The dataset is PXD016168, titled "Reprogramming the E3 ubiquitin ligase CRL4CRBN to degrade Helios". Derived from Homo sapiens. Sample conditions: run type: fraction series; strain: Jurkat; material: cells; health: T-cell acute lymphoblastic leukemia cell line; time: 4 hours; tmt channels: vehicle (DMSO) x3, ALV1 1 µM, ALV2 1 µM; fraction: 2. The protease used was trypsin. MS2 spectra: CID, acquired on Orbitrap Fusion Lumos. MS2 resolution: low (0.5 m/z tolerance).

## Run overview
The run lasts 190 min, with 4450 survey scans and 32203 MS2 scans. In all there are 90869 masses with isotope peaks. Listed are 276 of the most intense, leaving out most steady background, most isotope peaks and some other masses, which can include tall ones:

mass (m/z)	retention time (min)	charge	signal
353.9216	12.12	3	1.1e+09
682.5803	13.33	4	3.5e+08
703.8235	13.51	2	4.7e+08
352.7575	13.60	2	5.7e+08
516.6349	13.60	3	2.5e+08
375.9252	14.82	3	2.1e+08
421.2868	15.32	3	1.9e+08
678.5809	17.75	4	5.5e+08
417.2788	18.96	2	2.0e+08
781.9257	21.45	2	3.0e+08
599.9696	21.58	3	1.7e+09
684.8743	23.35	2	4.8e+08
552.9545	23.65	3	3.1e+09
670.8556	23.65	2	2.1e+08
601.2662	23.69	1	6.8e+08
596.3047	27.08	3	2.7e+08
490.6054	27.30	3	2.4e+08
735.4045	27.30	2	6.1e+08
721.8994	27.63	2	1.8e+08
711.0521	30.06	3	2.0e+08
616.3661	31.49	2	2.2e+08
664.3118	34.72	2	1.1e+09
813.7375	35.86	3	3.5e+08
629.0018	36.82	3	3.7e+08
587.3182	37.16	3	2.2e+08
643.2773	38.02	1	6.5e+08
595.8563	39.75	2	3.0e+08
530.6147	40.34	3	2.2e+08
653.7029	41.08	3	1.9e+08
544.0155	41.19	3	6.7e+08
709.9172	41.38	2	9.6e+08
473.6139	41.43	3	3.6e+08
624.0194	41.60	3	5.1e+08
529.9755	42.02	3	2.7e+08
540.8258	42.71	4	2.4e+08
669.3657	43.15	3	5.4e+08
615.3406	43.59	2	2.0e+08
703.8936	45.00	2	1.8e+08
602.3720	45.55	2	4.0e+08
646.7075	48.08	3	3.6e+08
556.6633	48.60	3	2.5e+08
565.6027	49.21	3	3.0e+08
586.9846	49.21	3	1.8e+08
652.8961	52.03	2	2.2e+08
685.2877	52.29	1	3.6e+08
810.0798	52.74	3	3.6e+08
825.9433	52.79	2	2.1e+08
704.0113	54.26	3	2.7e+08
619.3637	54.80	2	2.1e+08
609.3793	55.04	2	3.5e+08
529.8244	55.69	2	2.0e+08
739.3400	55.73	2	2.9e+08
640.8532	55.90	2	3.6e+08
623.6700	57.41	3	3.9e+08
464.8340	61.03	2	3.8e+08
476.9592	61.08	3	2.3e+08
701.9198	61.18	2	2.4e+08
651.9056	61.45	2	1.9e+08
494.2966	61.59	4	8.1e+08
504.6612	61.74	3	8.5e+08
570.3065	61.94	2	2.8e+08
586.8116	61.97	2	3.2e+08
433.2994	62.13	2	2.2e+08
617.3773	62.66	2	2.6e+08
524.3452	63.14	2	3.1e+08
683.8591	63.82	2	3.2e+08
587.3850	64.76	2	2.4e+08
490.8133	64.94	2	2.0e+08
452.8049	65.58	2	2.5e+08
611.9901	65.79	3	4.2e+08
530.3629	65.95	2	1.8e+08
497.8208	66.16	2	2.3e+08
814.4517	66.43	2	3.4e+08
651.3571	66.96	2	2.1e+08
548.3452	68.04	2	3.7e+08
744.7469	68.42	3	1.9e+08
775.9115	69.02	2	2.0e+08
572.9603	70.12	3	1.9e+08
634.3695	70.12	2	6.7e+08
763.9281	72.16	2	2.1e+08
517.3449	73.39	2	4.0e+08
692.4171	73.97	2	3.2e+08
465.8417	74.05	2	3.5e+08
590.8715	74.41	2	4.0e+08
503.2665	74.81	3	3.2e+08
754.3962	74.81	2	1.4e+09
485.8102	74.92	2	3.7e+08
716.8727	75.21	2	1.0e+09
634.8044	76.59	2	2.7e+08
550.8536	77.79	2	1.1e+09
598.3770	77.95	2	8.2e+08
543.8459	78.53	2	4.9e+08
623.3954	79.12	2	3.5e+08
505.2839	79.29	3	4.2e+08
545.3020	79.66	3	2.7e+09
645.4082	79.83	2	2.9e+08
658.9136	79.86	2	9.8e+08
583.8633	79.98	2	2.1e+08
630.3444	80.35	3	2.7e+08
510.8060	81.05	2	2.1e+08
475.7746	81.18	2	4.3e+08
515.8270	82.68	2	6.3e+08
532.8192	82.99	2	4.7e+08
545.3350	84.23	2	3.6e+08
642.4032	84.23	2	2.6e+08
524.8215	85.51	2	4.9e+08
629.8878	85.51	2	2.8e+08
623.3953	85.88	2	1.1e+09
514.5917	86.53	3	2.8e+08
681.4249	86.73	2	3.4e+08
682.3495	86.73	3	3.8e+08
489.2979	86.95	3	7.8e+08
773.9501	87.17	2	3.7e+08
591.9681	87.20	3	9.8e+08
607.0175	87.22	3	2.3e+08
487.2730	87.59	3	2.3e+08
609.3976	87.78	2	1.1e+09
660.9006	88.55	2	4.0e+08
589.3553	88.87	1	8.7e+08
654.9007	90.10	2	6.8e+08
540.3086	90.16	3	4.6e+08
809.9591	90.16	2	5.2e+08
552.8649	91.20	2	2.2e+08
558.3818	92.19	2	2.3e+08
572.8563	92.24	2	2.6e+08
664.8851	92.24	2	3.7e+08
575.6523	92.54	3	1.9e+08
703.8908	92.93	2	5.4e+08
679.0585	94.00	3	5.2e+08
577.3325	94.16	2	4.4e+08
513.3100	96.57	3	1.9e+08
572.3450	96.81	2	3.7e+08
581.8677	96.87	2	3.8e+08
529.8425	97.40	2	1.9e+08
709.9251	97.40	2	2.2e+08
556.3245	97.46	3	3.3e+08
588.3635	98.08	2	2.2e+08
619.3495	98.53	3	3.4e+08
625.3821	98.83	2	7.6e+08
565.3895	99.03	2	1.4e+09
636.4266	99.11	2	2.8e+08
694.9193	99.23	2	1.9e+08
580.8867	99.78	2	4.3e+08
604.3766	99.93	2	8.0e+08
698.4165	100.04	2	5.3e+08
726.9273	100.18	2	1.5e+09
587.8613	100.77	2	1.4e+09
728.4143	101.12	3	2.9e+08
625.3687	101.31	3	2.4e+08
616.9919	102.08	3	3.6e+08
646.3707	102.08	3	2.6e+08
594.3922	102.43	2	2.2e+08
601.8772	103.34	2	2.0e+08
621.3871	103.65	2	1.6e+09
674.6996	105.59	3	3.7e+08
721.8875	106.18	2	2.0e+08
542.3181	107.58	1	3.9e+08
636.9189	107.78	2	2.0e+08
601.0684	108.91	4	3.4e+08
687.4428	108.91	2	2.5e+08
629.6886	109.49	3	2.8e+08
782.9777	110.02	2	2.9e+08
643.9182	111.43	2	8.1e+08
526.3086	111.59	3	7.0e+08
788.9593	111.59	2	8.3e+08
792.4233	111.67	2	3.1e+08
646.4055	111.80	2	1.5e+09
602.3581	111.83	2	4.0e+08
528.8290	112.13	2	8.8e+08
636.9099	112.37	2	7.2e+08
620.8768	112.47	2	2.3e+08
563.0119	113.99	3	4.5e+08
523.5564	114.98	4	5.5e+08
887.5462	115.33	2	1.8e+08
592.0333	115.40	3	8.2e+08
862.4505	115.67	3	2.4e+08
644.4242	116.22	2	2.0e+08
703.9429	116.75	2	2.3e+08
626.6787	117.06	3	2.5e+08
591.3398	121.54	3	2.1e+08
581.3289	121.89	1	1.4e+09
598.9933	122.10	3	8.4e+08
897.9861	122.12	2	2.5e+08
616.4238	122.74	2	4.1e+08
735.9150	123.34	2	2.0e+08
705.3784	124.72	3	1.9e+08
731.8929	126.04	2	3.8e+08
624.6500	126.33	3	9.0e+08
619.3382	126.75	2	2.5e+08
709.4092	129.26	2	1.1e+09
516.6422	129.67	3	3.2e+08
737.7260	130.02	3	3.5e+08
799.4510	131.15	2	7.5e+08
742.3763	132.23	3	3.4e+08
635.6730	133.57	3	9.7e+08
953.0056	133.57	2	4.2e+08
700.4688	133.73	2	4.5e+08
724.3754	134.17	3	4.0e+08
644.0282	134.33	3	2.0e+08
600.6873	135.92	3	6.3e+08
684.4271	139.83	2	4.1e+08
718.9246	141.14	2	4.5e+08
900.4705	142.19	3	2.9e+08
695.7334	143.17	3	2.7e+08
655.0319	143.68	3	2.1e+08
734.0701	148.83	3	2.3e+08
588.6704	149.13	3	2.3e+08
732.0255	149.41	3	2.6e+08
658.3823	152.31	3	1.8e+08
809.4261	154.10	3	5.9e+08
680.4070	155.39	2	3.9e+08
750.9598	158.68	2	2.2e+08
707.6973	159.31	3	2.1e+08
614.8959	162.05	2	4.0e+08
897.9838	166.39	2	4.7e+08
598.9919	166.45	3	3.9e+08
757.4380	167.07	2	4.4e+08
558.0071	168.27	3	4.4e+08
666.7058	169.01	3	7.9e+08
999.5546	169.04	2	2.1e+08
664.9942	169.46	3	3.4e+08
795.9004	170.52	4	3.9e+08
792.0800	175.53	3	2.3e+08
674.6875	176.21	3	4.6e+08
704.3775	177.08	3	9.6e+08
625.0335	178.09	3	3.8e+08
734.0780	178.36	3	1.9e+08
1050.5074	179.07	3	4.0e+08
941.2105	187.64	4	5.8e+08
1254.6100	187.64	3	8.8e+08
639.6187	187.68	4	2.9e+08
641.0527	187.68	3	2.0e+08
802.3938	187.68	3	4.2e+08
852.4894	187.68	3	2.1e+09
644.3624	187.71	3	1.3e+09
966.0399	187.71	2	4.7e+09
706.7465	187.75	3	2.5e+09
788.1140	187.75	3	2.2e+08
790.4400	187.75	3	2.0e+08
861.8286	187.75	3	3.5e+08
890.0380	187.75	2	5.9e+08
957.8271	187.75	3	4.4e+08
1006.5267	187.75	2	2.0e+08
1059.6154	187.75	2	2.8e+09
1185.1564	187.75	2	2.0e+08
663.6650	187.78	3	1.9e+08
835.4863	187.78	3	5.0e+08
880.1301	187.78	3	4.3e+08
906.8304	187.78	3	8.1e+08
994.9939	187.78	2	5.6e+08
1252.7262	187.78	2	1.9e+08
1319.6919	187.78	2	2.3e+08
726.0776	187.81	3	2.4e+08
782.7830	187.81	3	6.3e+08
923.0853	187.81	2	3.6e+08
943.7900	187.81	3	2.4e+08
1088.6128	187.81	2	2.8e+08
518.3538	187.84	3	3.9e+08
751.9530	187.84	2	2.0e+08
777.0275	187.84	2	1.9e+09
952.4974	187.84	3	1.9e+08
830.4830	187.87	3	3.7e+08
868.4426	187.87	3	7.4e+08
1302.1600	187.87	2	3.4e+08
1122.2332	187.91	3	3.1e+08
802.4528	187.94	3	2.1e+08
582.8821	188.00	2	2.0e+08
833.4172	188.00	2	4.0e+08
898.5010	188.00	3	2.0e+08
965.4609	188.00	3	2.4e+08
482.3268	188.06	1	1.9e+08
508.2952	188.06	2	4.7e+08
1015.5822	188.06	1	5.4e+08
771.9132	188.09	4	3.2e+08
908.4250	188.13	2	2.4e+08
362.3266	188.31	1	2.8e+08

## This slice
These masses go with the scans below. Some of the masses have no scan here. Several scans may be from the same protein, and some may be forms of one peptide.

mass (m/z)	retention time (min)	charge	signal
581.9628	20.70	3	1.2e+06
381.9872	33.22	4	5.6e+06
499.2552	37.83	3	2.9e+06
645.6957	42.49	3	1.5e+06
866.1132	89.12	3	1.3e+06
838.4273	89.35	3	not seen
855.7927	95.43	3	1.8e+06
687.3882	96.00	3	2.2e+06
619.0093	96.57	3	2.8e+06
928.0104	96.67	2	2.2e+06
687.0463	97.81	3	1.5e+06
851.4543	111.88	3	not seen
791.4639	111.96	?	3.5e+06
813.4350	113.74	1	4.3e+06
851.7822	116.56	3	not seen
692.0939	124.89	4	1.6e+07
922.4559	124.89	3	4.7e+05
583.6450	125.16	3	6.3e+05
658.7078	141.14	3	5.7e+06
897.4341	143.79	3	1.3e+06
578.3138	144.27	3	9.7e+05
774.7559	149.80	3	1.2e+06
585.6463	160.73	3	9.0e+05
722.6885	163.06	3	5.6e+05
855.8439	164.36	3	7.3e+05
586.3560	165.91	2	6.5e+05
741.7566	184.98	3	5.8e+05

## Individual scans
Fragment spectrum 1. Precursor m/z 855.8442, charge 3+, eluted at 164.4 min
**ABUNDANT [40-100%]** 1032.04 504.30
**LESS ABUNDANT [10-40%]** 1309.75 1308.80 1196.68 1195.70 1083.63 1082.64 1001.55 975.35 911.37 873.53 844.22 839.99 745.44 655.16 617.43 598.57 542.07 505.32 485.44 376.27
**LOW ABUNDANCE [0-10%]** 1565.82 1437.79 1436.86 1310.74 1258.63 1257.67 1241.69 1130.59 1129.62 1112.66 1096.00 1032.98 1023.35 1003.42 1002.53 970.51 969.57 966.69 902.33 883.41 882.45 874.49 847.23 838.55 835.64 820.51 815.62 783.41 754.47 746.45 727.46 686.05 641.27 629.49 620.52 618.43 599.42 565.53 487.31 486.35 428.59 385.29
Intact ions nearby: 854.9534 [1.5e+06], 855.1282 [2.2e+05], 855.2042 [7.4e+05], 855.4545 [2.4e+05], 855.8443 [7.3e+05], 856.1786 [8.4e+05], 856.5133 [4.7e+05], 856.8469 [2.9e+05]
Likeliest peptide: (tmt)-QLQQELLLIQQQQQIQK(tmt), probability 0.99
Protein: Histone deacetylase 9 (HDAC9, Q9UKV0)
Matched peaks: 376.27 [y1], 504.30 [y2], 617.43 [y3], 745.44 [y4], 873.53 [y5], 1001.55 [y6], 1129.62 [y7], 565.53 [y7^2], 1257.67 [y8], 629.49 [y8^2], 686.05 [y9^2], 969.57 [b6], 485.44 [b6^2], 1082.64 [b7], 542.07 [b7^2], 1195.70 [b8], 598.57 [b8^2], 1308.80 [b9], 655.16 [b9^2], 1436.86 [b10], 1032.04 [b15^2], 487.31 [y2-17], 1112.66 [y7-17], 911.37 [b13^2 or y13-18^2], 975.35 [b14^2 or y14-18^2], 505.32 [y2 iso1], 618.43 [y3 iso1], 746.45 [y4 iso1], 874.49 [y5 iso1], 1002.53 [y6 iso1], 1083.63 [b7 iso1], 1196.68 [b8 iso1], 1258.63 [y8 iso1], 1437.79 [b10 iso1]

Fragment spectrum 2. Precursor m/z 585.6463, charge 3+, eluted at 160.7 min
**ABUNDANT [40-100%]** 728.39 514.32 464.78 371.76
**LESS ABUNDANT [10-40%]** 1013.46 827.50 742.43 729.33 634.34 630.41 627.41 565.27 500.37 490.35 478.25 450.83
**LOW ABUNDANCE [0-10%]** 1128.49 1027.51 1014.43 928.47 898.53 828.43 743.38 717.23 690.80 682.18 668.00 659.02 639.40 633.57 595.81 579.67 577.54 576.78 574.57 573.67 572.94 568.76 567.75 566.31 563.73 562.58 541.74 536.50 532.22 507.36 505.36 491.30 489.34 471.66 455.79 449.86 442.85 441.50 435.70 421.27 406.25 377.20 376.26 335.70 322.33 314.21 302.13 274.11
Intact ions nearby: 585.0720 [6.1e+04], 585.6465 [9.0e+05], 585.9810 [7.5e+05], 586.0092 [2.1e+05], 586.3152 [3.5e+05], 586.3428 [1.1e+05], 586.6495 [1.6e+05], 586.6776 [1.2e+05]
Likeliest peptide: (tmt)-FIHDWVYSGVFR, probability 0.99
Protein: Gamma-tubulin complex component 6 (TUBGCP6, Q96RT7)
Matched peaks: 322.33 [y2], 421.27 [y3], 478.25 [y4], 565.27 [y5], 728.39 [y6], 827.50 [y7], 1013.46 [y8], 1128.49 [y9], 633.57 [y10^2], 490.35 [b2], 627.41 [b3], 314.21 [b3^2], 742.43 [b4], 371.76 [b4^2], 928.47 [b5], 464.78 [b5^2], 1027.51 [b6], 514.32 [b6^2], 595.81 [b7^2], 639.40 [b8^2], 668.00 [b9^2], 455.79 [b5-18^2], 630.41 [b8-18^2], 566.31 [y5 iso1], 729.33 [y6 iso1], 743.38 [b4 iso1], 828.43 [y7 iso1], 1014.43 [y8 iso1]

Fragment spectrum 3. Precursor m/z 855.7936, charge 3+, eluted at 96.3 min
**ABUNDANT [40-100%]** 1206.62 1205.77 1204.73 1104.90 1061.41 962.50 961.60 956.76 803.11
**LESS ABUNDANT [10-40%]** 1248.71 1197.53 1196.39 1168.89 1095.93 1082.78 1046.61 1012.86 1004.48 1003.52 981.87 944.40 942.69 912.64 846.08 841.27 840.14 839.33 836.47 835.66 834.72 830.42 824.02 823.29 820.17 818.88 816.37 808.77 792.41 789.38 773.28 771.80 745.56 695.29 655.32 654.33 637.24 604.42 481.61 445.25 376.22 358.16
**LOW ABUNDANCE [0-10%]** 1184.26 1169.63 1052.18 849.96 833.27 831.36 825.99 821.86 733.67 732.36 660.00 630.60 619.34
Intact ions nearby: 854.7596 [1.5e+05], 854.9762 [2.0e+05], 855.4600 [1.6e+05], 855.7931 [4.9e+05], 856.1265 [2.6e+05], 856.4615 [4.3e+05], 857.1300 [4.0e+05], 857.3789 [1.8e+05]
Likeliest peptide: (tmt)-QSPLSSSSPFSNRPPLPPTPSR, probability 0.99
Protein: WAS/WASL-interacting protein family member 1 (WIPF1, O43516)
Matched peaks: 654.33 [y6], 961.60 [y9], 660.00 [y12^2], 733.67 [y13^2], 912.64 [y17^2], 1061.41 [y20^2], 1104.90 [y21^2], 358.16 [b1], 445.25 [b2], 655.32 [b4], 1003.52 [b8], 803.11 [b13^2], 956.76 [b16^2], 1196.39 [b21^2], 849.96 [p-18^3], 962.50 [y9 iso1], 1004.48 [b8 iso1]

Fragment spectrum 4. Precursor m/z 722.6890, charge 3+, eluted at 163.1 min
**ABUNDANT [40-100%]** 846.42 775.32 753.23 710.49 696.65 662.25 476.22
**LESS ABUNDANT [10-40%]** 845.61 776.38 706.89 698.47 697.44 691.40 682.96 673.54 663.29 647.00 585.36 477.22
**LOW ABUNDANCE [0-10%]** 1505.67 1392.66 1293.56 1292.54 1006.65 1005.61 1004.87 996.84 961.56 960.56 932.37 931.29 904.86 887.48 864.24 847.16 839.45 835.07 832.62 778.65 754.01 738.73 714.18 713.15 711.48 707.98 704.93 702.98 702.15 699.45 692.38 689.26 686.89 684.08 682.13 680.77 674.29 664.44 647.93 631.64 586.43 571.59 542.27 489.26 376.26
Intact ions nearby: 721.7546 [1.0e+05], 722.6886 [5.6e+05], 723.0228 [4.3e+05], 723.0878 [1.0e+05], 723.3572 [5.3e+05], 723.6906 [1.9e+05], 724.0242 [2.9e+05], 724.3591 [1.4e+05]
Likeliest peptide: (tmt)-AQGVLFDC(cam)DGVLWN(deam)GER, probability 0.95
Protein: Chronophin (PDXP, Q96GD0)
Matched peaks: 476.22 [y4], 662.25 [y5], 775.32 [y6], 585.36 [b4], 698.47 [b5], 845.61 [b6], 960.56 [b7], 1292.54 [b10], 647.00 [b10^2], 696.65 [b11^2], 753.23 [b12^2], 846.42 [b13^2], 477.22 [y4 iso1], 586.43 [b4 iso1], 663.29 [y5 iso1], 776.38 [y6 iso1]

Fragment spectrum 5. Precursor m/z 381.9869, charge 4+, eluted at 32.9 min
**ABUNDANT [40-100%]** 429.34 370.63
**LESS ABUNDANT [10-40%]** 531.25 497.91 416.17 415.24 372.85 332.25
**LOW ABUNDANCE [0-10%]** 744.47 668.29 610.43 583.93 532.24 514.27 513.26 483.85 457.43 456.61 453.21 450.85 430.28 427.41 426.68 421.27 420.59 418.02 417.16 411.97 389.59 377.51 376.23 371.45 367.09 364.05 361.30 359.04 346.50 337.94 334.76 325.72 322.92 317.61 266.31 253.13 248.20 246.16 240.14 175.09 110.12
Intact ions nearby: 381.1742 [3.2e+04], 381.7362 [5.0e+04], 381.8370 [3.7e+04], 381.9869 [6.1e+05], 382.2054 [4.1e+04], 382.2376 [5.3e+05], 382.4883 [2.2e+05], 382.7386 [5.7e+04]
Likeliest peptide: (tmt)-EDGLVLHK(tmt)R, probability 0.65
Protein: tRNA dimethylallyltransferase (TRIT1, Q9H3H1), if the peptide is right
Matched peaks: 497.91 [y6^2], 332.25 [y6^3], 583.93 [y8^2], 389.59 [y8^3], 359.04 [b1], 531.25 [b3], 110.12 [H immonium]

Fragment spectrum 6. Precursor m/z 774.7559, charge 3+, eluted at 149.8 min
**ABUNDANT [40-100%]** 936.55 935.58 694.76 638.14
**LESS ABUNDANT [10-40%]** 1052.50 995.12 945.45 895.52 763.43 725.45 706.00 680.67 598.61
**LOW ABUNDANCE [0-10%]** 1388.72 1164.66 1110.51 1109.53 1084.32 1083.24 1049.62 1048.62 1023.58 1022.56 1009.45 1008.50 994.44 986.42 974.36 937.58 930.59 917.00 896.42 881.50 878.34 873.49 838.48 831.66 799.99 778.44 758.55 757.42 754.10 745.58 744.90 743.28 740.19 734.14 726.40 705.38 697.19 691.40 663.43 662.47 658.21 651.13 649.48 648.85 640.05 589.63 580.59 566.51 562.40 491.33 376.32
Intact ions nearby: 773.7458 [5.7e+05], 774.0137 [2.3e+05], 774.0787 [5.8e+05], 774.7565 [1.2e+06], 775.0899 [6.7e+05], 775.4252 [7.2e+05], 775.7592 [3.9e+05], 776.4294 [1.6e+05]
Likeliest peptide: (tmt)-GQYISPFHDIPIYADK(tmt), probability 0.99
Protein: Inorganic pyrophosphatase (PPA1, Q15181)
Matched peaks: 376.32 [y1], 491.33 [y2], 562.40 [y3], 725.45 [y4], 838.48 [y5], 935.58 [y6], 1048.62 [y7], 651.13 [y9^2], 691.40 [b4], 778.44 [b5], 1022.56 [b7], 638.14 [b9^2], 694.76 [b10^2], 945.45 [y14-18^2], 726.40 [y4 iso1], 1023.58 [b7 iso1]

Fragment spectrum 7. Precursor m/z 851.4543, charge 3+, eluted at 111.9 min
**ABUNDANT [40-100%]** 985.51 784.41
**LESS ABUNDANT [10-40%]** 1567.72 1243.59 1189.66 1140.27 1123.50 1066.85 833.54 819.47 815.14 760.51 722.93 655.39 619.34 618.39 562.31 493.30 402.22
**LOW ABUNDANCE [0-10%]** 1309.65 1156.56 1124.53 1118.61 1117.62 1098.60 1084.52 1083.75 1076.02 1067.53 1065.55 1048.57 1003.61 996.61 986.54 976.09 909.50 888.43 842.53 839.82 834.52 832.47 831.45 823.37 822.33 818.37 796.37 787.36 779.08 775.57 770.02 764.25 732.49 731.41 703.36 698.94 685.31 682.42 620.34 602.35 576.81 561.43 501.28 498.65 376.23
Likeliest peptide: (tmt)-NGPALGGLSC(cam)SPNLPGQTTVQVR, probability 0.99
Protein: RNA-binding E3 ubiquitin-protein ligase MEX3C (MEX3C, Q5U5Q3)
Matched peaks: 402.22 [y3], 501.28 [y4], 602.35 [y5], 703.36 [y6], 831.45 [y7], 888.43 [y8], 985.51 [y9], 493.30 [y9^2], 1098.60 [y10], 1309.65 [y12], 655.39 [y12^2], 698.94 [y13^2], 779.08 [y14^2], 822.33 [y15^2], 682.42 [b5], 796.37 [b7], 909.50 [b8], 996.61 [b9], 1156.56 [b10], 1243.59 [b11], 1567.72 [b14], 784.41 [b14^2], 976.09 [b18^2], 1076.02 [b20^2], 1140.27 [b21^2], 1189.66 [b22^2], 685.31 [y6-18], 775.57 [b14-18^2], 986.54 [y9 iso1]

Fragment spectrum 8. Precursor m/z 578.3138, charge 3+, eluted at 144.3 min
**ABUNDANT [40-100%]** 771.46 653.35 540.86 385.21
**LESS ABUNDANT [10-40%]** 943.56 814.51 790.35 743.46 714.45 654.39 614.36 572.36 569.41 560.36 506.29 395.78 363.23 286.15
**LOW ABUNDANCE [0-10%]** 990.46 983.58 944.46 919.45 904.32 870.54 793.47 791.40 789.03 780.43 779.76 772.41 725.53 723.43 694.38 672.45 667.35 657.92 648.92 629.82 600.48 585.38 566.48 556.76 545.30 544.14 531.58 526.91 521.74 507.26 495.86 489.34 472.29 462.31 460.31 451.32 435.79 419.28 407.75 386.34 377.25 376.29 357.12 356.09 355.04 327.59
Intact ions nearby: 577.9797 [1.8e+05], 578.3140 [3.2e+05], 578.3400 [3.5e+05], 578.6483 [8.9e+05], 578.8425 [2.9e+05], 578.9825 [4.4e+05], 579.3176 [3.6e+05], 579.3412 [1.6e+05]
Likeliest peptide: (tmt)-EILSAAEHFSMIR, probability 0.70; or (tmt)-EIISAAEHFSMIR, probability 0.30
Protein: RNA-binding E3 ubiquitin-protein ligase MEX3C (MEX3C, Q5U5Q3) (or a close relative)
Matched peaks for the leading candidate: 419.28 [y3], 506.29 [y4], 653.35 [y5], 790.35 [y6], 395.78 [y6^2], 919.45 [y7], 460.31 [y7^2], 990.46 [y8], 495.86 [y8^2], 585.38 [b3], 672.45 [b4], 743.46 [b5], 814.51 [b6], 407.75 [b6^2], 943.56 [b7], 540.86 [b8^2], 614.36 [b9^2], 657.92 [b10^2], 723.43 [b11^2], 714.45 [b11-18^2], 572.36 [p-18^3], 507.26 [y4 iso1], 791.40 [y6 iso1], 944.46 [b7 iso1]

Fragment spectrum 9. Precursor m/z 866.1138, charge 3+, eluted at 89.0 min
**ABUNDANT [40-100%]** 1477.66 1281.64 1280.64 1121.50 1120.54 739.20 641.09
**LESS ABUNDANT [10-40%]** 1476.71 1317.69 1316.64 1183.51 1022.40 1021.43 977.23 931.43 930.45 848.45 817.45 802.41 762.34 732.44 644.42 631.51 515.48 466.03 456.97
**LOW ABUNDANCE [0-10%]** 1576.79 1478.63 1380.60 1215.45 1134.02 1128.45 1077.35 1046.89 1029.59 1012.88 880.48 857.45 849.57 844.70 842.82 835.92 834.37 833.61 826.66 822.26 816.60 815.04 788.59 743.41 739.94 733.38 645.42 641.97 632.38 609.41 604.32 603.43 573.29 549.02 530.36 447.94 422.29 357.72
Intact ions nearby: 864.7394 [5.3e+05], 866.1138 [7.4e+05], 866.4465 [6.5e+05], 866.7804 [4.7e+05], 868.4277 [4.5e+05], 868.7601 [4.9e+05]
Likeliest peptide: (tmt)-SVNTTEC(cam)VPVPSSEHVAEIVGR, probability 0.99
Protein: RNA-binding E3 ubiquitin-protein ligase MEX3C (MEX3C, Q5U5Q3)
Matched peaks: 573.29 [y5], 644.42 [y6], 743.41 [y7], 880.48 [y8], 549.02 [y10^2], 1183.51 [y11], 1280.64 [y12], 641.09 [y12^2], 1476.71 [y14], 739.20 [y14^2], 788.59 [y15^2], 530.36 [b3], 732.44 [b5], 1021.43 [b7], 1120.54 [b8], 1316.64 [b10], 977.23 [b16^2], 1077.35 [b18^2], 1134.02 [b19^2], 603.43 [a4], 733.38 [b5 iso1], 1022.40 [b7 iso1], 1121.50 [b8 iso1]

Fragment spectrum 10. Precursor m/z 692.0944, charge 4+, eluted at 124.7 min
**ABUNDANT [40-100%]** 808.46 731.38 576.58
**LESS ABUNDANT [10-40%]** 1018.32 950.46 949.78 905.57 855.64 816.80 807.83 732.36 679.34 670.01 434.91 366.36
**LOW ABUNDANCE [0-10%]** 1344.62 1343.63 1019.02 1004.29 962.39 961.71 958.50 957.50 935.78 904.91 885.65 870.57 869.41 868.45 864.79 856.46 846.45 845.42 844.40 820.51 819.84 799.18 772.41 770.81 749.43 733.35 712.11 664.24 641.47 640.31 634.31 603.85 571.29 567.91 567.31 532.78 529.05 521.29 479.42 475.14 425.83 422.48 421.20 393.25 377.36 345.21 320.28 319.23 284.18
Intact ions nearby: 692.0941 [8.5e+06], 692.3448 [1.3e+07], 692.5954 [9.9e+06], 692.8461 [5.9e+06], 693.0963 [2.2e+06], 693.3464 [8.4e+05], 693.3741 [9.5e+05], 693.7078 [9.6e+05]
Likeliest peptide: (tmt)-DPEC(cam)LLVATDRDPWHPLSDGSR, probability 0.99
Protein: Chronophin (PDXP, Q96GD0)
Matched peaks: 319.23 [y3], 521.29 [y5], 634.31 [y6], 868.45 [y8], 434.91 [y8^2], 576.58 [y10^2], 819.84 [y14^2], 855.64 [y15^2], 904.91 [y16^2], 961.71 [y17^2], 345.21 [b1], 571.29 [b3], 844.40 [b5], 957.50 [b6], 949.78 [b14^2], 816.80 [b19^3], 366.36 [y7^2 or b4^2], 679.34 [y18^3 or b15^3], 731.38 [y7 or b4], 807.83 [b12^2 or y21^3], 1018.32 [y18^2 or b15^2], 845.42 [b5 iso1], 869.41 [y8 iso1], 958.50 [b6 iso1]

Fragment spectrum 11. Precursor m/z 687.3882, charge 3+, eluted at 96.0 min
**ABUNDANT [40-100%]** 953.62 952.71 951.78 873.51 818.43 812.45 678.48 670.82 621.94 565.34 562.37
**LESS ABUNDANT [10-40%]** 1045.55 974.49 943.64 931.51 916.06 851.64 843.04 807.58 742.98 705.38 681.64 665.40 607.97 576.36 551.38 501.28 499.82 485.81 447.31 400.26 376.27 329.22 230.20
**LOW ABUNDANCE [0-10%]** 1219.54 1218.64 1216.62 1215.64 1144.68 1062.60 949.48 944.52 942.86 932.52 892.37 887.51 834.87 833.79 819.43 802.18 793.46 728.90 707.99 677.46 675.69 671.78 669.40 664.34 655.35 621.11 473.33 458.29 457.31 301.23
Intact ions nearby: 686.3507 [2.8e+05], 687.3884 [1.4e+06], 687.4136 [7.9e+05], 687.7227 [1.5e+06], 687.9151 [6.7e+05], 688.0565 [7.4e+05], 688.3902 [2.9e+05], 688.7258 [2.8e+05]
Likeliest peptide: (tmt)-AALSRSWQEARLQ(deam)GVR with an M+2 precursor, probability 0.70; or (tmt)-AALSRSWQ(deam)EARLQGVR with an M+2 precursor, probability 0.15
Protein: Medium-chain acyl-CoA ligase ACSF2, mitochondrial (ACSF2, Q96CM8)
Matched peaks for the leading candidate: 301.23 [b1], 501.28 [b7^2], 565.34 [b8^2], 665.40 [b10^2], 942.86 [b15^2], 457.31 [a3]

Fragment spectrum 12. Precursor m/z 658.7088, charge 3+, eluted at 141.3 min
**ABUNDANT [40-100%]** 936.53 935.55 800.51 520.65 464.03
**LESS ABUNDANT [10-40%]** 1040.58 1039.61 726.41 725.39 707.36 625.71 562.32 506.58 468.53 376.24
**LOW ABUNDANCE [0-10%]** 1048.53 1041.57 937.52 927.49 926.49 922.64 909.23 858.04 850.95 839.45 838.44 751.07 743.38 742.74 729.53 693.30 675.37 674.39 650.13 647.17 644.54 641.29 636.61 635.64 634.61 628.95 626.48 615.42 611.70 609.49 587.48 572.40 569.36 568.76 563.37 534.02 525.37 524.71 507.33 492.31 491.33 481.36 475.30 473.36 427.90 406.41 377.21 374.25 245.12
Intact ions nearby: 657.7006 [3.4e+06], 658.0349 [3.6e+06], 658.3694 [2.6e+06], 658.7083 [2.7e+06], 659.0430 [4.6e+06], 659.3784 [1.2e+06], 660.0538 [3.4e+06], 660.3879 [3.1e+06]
Against scan 6, the neutral mass is about 348.14 Da lighter. The peaks in common include that scan's y1, y2, y3, y4, y5, y6 and y7. Shifted by that mass, divided by the ion's charge: scan 6's b7 to 674.39 (b4 here), b9^2 to 464.03 (b6^2 here), b10^2 to 520.65 (b7^2 here).
Likeliest peptide: (tmt)-ISPFHDIPIYADK(tmt), probability 0.99
Protein: Inorganic pyrophosphatase (PPA1, Q15181)
Matched peaks: 376.24 [y1], 491.33 [y2], 562.32 [y3], 725.39 [y4], 838.44 [y5], 935.55 [y6], 468.53 [y6^2], 1048.53 [y7], 674.39 [b4], 926.49 [b6], 464.03 [b6^2], 1039.61 [b7], 520.65 [b7^2], 568.76 [b8^2], 625.71 [b9^2], 473.36 [y2-18], 707.36 [y4-18 or b10^2], 377.21 [y1 iso1], 492.31 [y2 iso1], 563.37 [y3 iso1], 839.45 [y5 iso1]

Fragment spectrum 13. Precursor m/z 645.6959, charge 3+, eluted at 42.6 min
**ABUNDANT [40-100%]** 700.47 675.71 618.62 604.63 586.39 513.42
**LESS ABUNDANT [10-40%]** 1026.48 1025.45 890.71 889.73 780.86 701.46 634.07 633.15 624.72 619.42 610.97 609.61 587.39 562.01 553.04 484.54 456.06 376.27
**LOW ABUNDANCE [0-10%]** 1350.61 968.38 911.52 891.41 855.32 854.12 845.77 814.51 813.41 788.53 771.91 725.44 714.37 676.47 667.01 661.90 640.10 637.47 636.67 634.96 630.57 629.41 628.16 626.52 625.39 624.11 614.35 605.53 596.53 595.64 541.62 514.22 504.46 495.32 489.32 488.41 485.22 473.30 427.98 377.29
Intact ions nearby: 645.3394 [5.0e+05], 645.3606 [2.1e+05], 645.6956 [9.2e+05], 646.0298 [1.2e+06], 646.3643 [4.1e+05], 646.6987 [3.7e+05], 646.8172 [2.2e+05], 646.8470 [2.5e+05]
Likeliest peptide: (tmt)-QHTEEGGGPLGGPLK(tmt), probability 0.99
Protein: tRNA dimethylallyltransferase (TRIT1, Q9H3H1)
Matched peaks: 376.27 [y1], 489.32 [y2], 586.39 [y3], 700.47 [y5], 813.41 [y6], 484.54 [y8^2], 541.62 [y10^2], 495.32 [b2], 725.44 [b4], 911.52 [b6], 968.38 [b7], 1025.45 [b8], 513.42 [b8^2], 562.01 [b9^2], 618.62 [b10^2], 675.71 [b12^2], 625.39 [y4-18], 553.04 [b9-18^2], 456.06 [y7^2 or b6^2], 640.10 [p-18^3], 377.29 [y1 iso1], 626.52 [y4-18 iso1]

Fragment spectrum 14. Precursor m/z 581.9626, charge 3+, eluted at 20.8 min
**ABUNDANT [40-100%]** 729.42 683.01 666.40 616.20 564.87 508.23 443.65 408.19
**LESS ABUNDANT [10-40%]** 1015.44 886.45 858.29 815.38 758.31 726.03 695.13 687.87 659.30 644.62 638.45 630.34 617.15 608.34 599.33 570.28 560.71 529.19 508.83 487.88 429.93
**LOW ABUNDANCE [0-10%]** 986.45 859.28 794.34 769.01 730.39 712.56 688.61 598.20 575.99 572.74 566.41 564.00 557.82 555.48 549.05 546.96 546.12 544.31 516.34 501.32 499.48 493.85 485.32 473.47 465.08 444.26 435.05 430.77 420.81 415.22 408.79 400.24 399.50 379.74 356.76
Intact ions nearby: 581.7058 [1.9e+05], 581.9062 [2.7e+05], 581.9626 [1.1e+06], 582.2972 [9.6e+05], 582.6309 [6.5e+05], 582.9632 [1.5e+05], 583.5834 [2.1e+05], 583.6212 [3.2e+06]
Likeliest peptide: (tmt)-AVTEQGAELSNEE(-h2o)R, probability 0.40; or (tmt)-AVTEQGAELSNE(-h2o)ER, probability 0.40; or (tmt)-AVTEQGAELS(-h2o)NEER, probability 0.05
Protein: 14-3-3 protein theta (YWHAQ, P27348)
Matched peaks for the leading candidate: 415.22 [y3], 529.19 [y4], 616.20 [y5], 729.42 [y6], 858.29 [y7], 429.93 [y7^2], 465.08 [y8^2], 986.45 [y9], 493.85 [y9^2], 557.82 [y10^2], 400.24 [b2], 501.32 [b3], 630.34 [b4], 758.31 [b5], 815.38 [b6], 886.45 [b7], 443.65 [b7^2], 1015.44 [b8], 508.23 [b8^2], 564.87 [b9^2], 608.34 [b10^2], 598.20 [y5-18], 575.99 [p-18^3], 617.15 [y5 iso1], 859.28 [y7 iso1]

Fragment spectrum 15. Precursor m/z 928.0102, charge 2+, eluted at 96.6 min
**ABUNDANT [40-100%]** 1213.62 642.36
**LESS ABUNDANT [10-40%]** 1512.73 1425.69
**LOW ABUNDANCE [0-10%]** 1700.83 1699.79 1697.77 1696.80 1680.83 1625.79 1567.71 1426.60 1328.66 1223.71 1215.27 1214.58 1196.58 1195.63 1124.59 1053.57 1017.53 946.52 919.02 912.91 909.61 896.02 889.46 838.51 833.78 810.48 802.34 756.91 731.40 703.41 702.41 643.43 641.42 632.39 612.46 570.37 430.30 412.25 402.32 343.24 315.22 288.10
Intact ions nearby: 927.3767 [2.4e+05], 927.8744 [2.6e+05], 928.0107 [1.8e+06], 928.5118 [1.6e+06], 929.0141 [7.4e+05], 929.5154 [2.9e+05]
Likeliest peptide: (tmt)-LSPDPVAGSAVSQELR, probability 0.99
Protein: Telomerase Cajal body protein 1 (WRAP53, Q9BUR4)
Matched peaks: 632.39 [y5], 731.40 [y6], 946.52 [y9], 1017.53 [y10], 1213.62 [y12], 1425.69 [y14], 1512.73 [y15], 343.24 [b1], 430.30 [b2], 642.36 [b4], 838.51 [b6], 909.61 [b7], 1053.57 [b9], 1124.59 [b10], 1223.71 [b11], 1567.71 [b14], 412.25 [b2-18], 315.22 [a1], 402.32 [a2], 919.02 [p-18^2], 643.43 [b4 iso1], 1214.58 [y12 iso1], 1426.60 [y14 iso1]

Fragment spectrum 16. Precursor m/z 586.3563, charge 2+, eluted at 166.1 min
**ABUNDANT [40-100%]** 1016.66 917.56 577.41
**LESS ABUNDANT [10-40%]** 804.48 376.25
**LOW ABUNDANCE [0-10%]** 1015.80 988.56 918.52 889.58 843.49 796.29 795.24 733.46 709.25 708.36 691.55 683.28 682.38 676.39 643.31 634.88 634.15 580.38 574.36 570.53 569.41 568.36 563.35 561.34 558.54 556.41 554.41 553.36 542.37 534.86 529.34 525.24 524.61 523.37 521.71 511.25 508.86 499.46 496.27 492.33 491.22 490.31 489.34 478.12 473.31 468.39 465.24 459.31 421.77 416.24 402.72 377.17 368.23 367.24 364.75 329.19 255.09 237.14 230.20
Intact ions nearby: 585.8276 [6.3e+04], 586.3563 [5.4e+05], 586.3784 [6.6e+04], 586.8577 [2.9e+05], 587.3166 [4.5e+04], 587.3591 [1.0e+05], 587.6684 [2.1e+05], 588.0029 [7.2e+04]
Likeliest peptide: (tmt)-VSLFGALVH, probability 0.99
Protein: Gamma-tubulin complex component 6 (TUBGCP6, Q96RT7)
Matched peaks: 255.09 [y2], 368.23 [y3], 843.49 [y8], 529.34 [b3], 676.39 [b4], 733.46 [b5], 804.48 [b6], 917.56 [b7], 1016.66 [b8], 577.41 [p-18^2], 918.52 [b7 iso1]

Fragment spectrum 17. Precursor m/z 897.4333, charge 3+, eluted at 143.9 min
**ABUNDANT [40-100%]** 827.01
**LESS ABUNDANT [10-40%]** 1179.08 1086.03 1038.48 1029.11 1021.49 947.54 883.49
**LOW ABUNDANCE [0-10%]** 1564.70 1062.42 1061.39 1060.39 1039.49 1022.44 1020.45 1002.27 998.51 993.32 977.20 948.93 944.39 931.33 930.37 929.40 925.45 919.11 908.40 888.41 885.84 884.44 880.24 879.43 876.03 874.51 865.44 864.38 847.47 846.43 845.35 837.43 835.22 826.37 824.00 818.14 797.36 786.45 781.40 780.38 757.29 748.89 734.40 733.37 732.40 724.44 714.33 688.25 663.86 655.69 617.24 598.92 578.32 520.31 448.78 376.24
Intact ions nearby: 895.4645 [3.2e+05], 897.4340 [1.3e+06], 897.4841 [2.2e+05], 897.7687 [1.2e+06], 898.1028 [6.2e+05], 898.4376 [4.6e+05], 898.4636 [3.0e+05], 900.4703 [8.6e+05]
Likeliest peptide: GYIWNYGAIPQTWEDPGHNDK(tmt), probability 0.99
Protein: Inorganic pyrophosphatase (PPA1, Q15181)
Matched peaks: 376.24 [y1], 448.78 [y6^2], 663.86 [y9^2], 827.01 [y12^2], 883.49 [y13^2], 919.11 [y14^2], 947.54 [y15^2], 1029.11 [y16^2], 1086.03 [y17^2], 1179.08 [y18^2], 797.36 [b6], 925.45 [b8], 1038.48 [b9], 879.43 [y6-17], 617.24 [b5-17], 780.38 [b6-17], 837.43 [b7-17], 908.40 [b8-17], 1021.49 [b9-17], 781.40 [b6-17 iso1], 880.24 [y6-17 iso1], 1022.44 [b9-17 iso1], 1039.49 [b9 iso1]

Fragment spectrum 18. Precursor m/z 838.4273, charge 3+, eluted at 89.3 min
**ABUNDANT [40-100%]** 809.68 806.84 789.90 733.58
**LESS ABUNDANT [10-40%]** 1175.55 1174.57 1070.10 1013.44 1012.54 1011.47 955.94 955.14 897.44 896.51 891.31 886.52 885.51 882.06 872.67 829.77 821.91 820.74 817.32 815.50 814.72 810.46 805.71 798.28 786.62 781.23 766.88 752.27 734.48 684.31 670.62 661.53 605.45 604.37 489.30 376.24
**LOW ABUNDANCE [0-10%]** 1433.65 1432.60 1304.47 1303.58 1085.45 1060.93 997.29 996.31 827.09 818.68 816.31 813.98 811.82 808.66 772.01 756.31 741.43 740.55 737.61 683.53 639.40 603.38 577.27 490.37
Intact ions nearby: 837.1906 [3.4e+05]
Likeliest peptide: DK(tmt)PSVEPVEEYDYEDLK(tmt), probability 0.99
Protein: Isoform 2 of HBS1-like protein (HBS1L, Q9Y450-2) (or a close relative)
Matched peaks: 376.24 [y1], 489.30 [y2], 604.37 [y3], 733.58 [y4], 896.51 [y5], 1011.47 [y6], 1174.57 [y7], 1303.58 [y8], 1432.60 [y9], 756.31 [b5], 885.51 [b6], 670.62 [b10^2], 752.27 [b11^2], 809.68 [b12^2], 891.31 [b13^2], 955.94 [b14^2], 1013.44 [b15^2], 639.40 [b4-18], 661.53 [b10-18^2], 882.06 [b13-18^2], 490.37 [y2 iso1], 734.48 [y4 iso1], 886.52 [b6 iso1], 897.44 [y5 iso1], 1175.55 [y7 iso1], 1304.47 [y8 iso1]

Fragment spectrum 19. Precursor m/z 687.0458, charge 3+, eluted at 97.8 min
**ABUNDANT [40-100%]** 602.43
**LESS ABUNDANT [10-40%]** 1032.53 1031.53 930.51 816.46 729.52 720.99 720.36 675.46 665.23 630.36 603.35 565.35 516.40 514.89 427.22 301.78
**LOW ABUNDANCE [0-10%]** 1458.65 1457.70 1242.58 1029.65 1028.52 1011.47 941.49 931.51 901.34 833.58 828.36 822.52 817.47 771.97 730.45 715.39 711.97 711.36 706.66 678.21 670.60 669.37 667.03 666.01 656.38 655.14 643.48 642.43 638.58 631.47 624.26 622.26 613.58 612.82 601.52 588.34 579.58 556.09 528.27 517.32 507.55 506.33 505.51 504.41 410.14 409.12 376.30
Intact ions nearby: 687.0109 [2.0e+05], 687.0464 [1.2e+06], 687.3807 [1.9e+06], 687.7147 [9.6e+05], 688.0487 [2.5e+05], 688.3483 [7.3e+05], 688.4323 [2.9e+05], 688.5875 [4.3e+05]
Likeliest peptide: (tmt)-SSILWNTPNSQPEK(tmt), probability 0.99
Protein: Zinc finger and BTB domain-containing protein 44 (ZBTB44, Q8NCP5)
Matched peaks: 376.30 [y1], 602.43 [y3], 301.78 [y3^2], 1028.52 [y7], 514.89 [y7^2], 565.35 [y8^2], 622.26 [y9^2], 715.39 [y10^2], 828.36 [y12^2], 517.32 [b3], 630.36 [b4], 816.46 [b5], 930.51 [b6], 1031.53 [b7], 516.40 [b7^2], 1242.58 [b9], 665.23 [b10^2], 1457.70 [b11], 729.52 [b11^2], 1011.47 [y7-17], 612.82 [b9-18^2], 720.36 [b11-18^2], 603.35 [y3 iso1], 631.47 [b4 iso1], 1029.65 [y7 iso1], 1032.53 [b7 iso1], 1458.65 [b11 iso1]

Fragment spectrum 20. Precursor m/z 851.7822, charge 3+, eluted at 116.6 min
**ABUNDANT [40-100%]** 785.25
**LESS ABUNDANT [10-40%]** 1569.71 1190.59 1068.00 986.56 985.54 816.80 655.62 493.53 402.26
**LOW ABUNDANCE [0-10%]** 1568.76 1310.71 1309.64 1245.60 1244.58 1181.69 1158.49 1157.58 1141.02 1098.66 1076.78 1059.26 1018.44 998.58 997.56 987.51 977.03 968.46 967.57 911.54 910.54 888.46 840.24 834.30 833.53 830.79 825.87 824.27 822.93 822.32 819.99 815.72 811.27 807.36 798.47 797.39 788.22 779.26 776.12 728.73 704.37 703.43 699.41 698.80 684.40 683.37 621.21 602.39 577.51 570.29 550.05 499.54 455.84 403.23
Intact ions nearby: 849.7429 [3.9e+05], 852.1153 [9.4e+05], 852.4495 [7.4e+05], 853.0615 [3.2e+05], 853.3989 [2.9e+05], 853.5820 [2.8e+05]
Against scan 7, this peptide measures about 0.98 Da heavier. Recurring here: that scan's y6, y8, y9, y9^2, y10, y12, y12^2 and y13^2.
Likeliest peptide: (tmt)-N(deam)GPALGGLSC(cam)SPNLPGQTTVQVR, probability 0.95
Protein: RNA-binding E3 ubiquitin-protein ligase MEX3C (MEX3C, Q5U5Q3)
Matched peaks: 602.39 [y5], 703.43 [y6], 888.46 [y8], 985.54 [y9], 493.53 [y9^2], 1098.66 [y10], 1309.64 [y12], 655.62 [y12^2], 698.80 [y13^2], 570.29 [b4], 683.37 [b5], 797.39 [b7], 910.54 [b8], 997.56 [b9], 1157.58 [b10], 1244.58 [b11], 1568.76 [b14], 785.25 [b14^2], 833.53 [b15^2], 1190.59 [b22^2], 402.26 [y3 or b2], 684.40 [b5 iso1], 704.37 [y6 iso1], 798.47 [b7 iso1], 911.54 [b8 iso1], 986.56 [y9 iso1], 998.58 [b9 iso1], 1158.49 [b10 iso1], 1245.60 [b11 iso1], 1310.71 [y12 iso1]

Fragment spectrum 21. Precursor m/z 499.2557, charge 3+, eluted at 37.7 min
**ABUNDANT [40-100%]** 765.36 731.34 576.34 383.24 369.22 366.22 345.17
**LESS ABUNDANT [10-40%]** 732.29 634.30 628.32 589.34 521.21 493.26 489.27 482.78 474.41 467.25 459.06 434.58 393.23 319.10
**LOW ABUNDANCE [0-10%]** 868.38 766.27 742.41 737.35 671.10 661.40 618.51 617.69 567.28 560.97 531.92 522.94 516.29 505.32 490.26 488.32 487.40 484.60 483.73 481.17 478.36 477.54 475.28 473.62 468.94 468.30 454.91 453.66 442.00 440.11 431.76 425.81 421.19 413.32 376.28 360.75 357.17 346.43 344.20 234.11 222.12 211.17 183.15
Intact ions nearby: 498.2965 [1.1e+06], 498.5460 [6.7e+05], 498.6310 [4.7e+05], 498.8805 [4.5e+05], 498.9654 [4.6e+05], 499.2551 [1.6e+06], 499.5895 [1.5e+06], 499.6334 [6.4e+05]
Compared with scan 10, the neutral mass is about 1269.60 Da lighter. Recurring here: scan 10's b1, y3, y5, y6, y8, y8^2 and y10^2.
Likeliest peptide: (tmt)-DPWHPLSDGSR, probability 0.99
Protein: Chronophin (PDXP, Q96GD0)
Matched peaks: 319.10 [y3], 521.21 [y5], 634.30 [y6], 731.34 [y7], 366.22 [y7^2], 868.38 [y8], 434.58 [y8^2], 576.34 [y10^2], 345.17 [b1], 628.32 [b3], 765.36 [b4], 383.24 [b4^2], 431.76 [b5^2], 488.32 [b6^2], 531.92 [b7^2], 589.34 [b8^2], 661.40 [b10^2], 493.26 [p-18^3], 732.29 [y7 iso1], 766.27 [b4 iso1]

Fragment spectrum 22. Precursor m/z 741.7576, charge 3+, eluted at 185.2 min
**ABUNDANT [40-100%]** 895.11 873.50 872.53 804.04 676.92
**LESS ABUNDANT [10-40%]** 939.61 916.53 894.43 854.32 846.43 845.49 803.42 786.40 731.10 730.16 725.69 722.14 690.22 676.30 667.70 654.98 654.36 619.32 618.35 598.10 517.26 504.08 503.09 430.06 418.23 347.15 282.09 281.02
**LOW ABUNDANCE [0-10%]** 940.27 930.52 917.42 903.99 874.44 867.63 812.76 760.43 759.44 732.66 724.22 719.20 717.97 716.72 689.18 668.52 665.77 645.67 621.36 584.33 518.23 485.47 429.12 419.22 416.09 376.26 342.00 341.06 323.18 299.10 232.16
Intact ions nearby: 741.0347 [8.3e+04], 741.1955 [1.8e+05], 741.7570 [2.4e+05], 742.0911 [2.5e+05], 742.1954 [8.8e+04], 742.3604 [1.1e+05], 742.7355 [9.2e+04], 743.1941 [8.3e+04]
Likeliest peptide: (tmt)-LVTTDLPPQLANLTVAN(deam)GR, probability 0.95
Protein: Mediator of RNA polymerase II transcription subunit 14 (MED14, O60244)
Matched peaks: 232.16 [y2], 347.15 [y3], 418.23 [y4], 517.26 [y5], 618.35 [y6], 845.49 [y8], 916.53 [y9], 676.30 [y13^2], 759.44 [b5], 872.53 [b6], 598.10 [b9^2], 654.36 [b10^2], 690.22 [b11^2], 803.42 [b13^2], 854.32 [b14^2], 903.99 [b15^2], 419.22 [y4 iso1], 518.23 [y5 iso1], 846.43 [y8 iso1], 917.42 [y9 iso1]

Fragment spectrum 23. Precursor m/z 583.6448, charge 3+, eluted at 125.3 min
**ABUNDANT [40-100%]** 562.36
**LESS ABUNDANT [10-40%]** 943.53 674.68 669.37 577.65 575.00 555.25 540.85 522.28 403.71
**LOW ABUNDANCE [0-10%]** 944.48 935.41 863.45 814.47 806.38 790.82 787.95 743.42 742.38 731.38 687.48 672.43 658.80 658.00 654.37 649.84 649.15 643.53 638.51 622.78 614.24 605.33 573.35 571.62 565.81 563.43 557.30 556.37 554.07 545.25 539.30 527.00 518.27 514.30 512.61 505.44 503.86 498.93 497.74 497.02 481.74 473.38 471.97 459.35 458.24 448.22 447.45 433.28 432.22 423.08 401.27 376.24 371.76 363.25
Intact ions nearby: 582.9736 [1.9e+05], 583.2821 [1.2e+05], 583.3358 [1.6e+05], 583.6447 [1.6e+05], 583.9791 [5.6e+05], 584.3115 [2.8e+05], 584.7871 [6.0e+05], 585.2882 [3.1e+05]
Likeliest peptide: (tmt)-EILSAAEHFSM(ox)IR, probability 0.70; or (tmt)-EIISAAEHFSM(ox)IR, probability 0.30
Protein: RNA-binding E3 ubiquitin-protein ligase MEX3C (MEX3C, Q5U5Q3) (or a close relative)
Matched peaks for the leading candidate: 522.28 [y4], 669.37 [y5], 806.38 [y6], 403.71 [y6^2], 935.41 [y7], 539.30 [y9^2], 672.43 [b4], 743.42 [b5], 814.47 [b6], 943.53 [b7], 540.85 [b8^2], 731.38 [b11^2], 787.95 [b12^2], 654.37 [b4-18], 577.65 [p-18^3], 944.48 [b7 iso1]

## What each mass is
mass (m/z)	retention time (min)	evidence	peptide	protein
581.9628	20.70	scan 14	(tmt)-AVTEQGAELSNEE(-h2o)R (site uncertain)	YWHAQ
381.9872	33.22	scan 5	(tmt)-EDGLVLHK(tmt)R (uncertain)	TRIT1, if the peptide is right
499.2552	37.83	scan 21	(tmt)-DPWHPLSDGSR	PDXP
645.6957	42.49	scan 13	(tmt)-QHTEEGGGPLGGPLK(tmt)	TRIT1
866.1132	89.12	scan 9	(tmt)-SVNTTEC(cam)VPVPSSEHVAEIVGR	MEX3C
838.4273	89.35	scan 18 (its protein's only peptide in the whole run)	DK(tmt)PSVEPVEEYDYEDLK(tmt)	HBS1L (or a close relative) (rests on one peptide)
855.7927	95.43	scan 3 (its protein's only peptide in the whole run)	(tmt)-QSPLSSSSPFSNRPPLPPTPSR	WIPF1 (rests on one peptide)
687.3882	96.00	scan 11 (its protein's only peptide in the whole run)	(tmt)-AALSRSWQEARLQ(deam)GVR with an M+2 precursor (uncertain)	ACSF2 (rests on one peptide)
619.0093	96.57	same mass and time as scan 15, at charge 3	(tmt)-LSPDPVAGSAVSQELR	WRAP53
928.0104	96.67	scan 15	(tmt)-LSPDPVAGSAVSQELR	WRAP53
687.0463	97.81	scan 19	(tmt)-SSILWNTPNSQPEK(tmt)	ZBTB44
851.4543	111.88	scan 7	(tmt)-NGPALGGLSC(cam)SPNLPGQTTVQVR	MEX3C
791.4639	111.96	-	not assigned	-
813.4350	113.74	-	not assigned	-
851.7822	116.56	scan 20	(tmt)-N(deam)GPALGGLSC(cam)SPNLPGQTTVQVR	MEX3C
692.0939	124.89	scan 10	(tmt)-DPEC(cam)LLVATDRDPWHPLSDGSR	PDXP
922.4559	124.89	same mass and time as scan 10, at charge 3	(tmt)-DPEC(cam)LLVATDRDPWHPLSDGSR	PDXP
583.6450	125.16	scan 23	(tmt)-EILSAAEHFSM(ox)IR (I or L uncertain)	MEX3C (or a close relative)
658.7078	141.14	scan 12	(tmt)-ISPFHDIPIYADK(tmt)	PPA1
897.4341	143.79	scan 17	GYIWNYGAIPQTWEDPGHNDK(tmt)	PPA1
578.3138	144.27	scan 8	(tmt)-EILSAAEHFSMIR (I or L uncertain)	MEX3C (or a close relative)
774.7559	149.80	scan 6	(tmt)-GQYISPFHDIPIYADK(tmt)	PPA1
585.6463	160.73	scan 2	(tmt)-FIHDWVYSGVFR	TUBGCP6
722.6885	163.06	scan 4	(tmt)-AQGVLFDC(cam)DGVLWN(deam)GER	PDXP
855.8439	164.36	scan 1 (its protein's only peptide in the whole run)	(tmt)-QLQQELLLIQQQQQIQK(tmt)	HDAC9 (rests on one peptide)
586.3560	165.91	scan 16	(tmt)-VSLFGALVH	TUBGCP6
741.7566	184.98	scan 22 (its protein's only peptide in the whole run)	(tmt)-LVTTDLPPQLANLTVAN(deam)GR	MED14 (rests on one peptide)

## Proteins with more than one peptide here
- Scans 2 and 16: 2 peptides of Gamma-tubulin complex component 6 (TUBGCP6, Q96RT7). These scans cover residues 212-220 and 535-546 of its 1819 residues.
- Scans 4, 10 and 21: 3 peptides of Chronophin (PDXP, Q96GD0). These scans cover residues 19-35 and 168-189 of its 296 residues.
- Scans 6, 12 and 17: 3 peptides of Inorganic pyrophosphatase (PPA1, Q15181). These scans cover residues 26-41 and 89-109 of its 289 residues.
- Scans 7, 8, 9, 20 and 23: 3 peptides of RNA-binding E3 ubiquitin-protein ligase MEX3C (MEX3C, Q5U5Q3). These scans cover residues 229-250, 292-304 and 310-332 of its 659 residues. 1 of the peptides could also come from a close relative.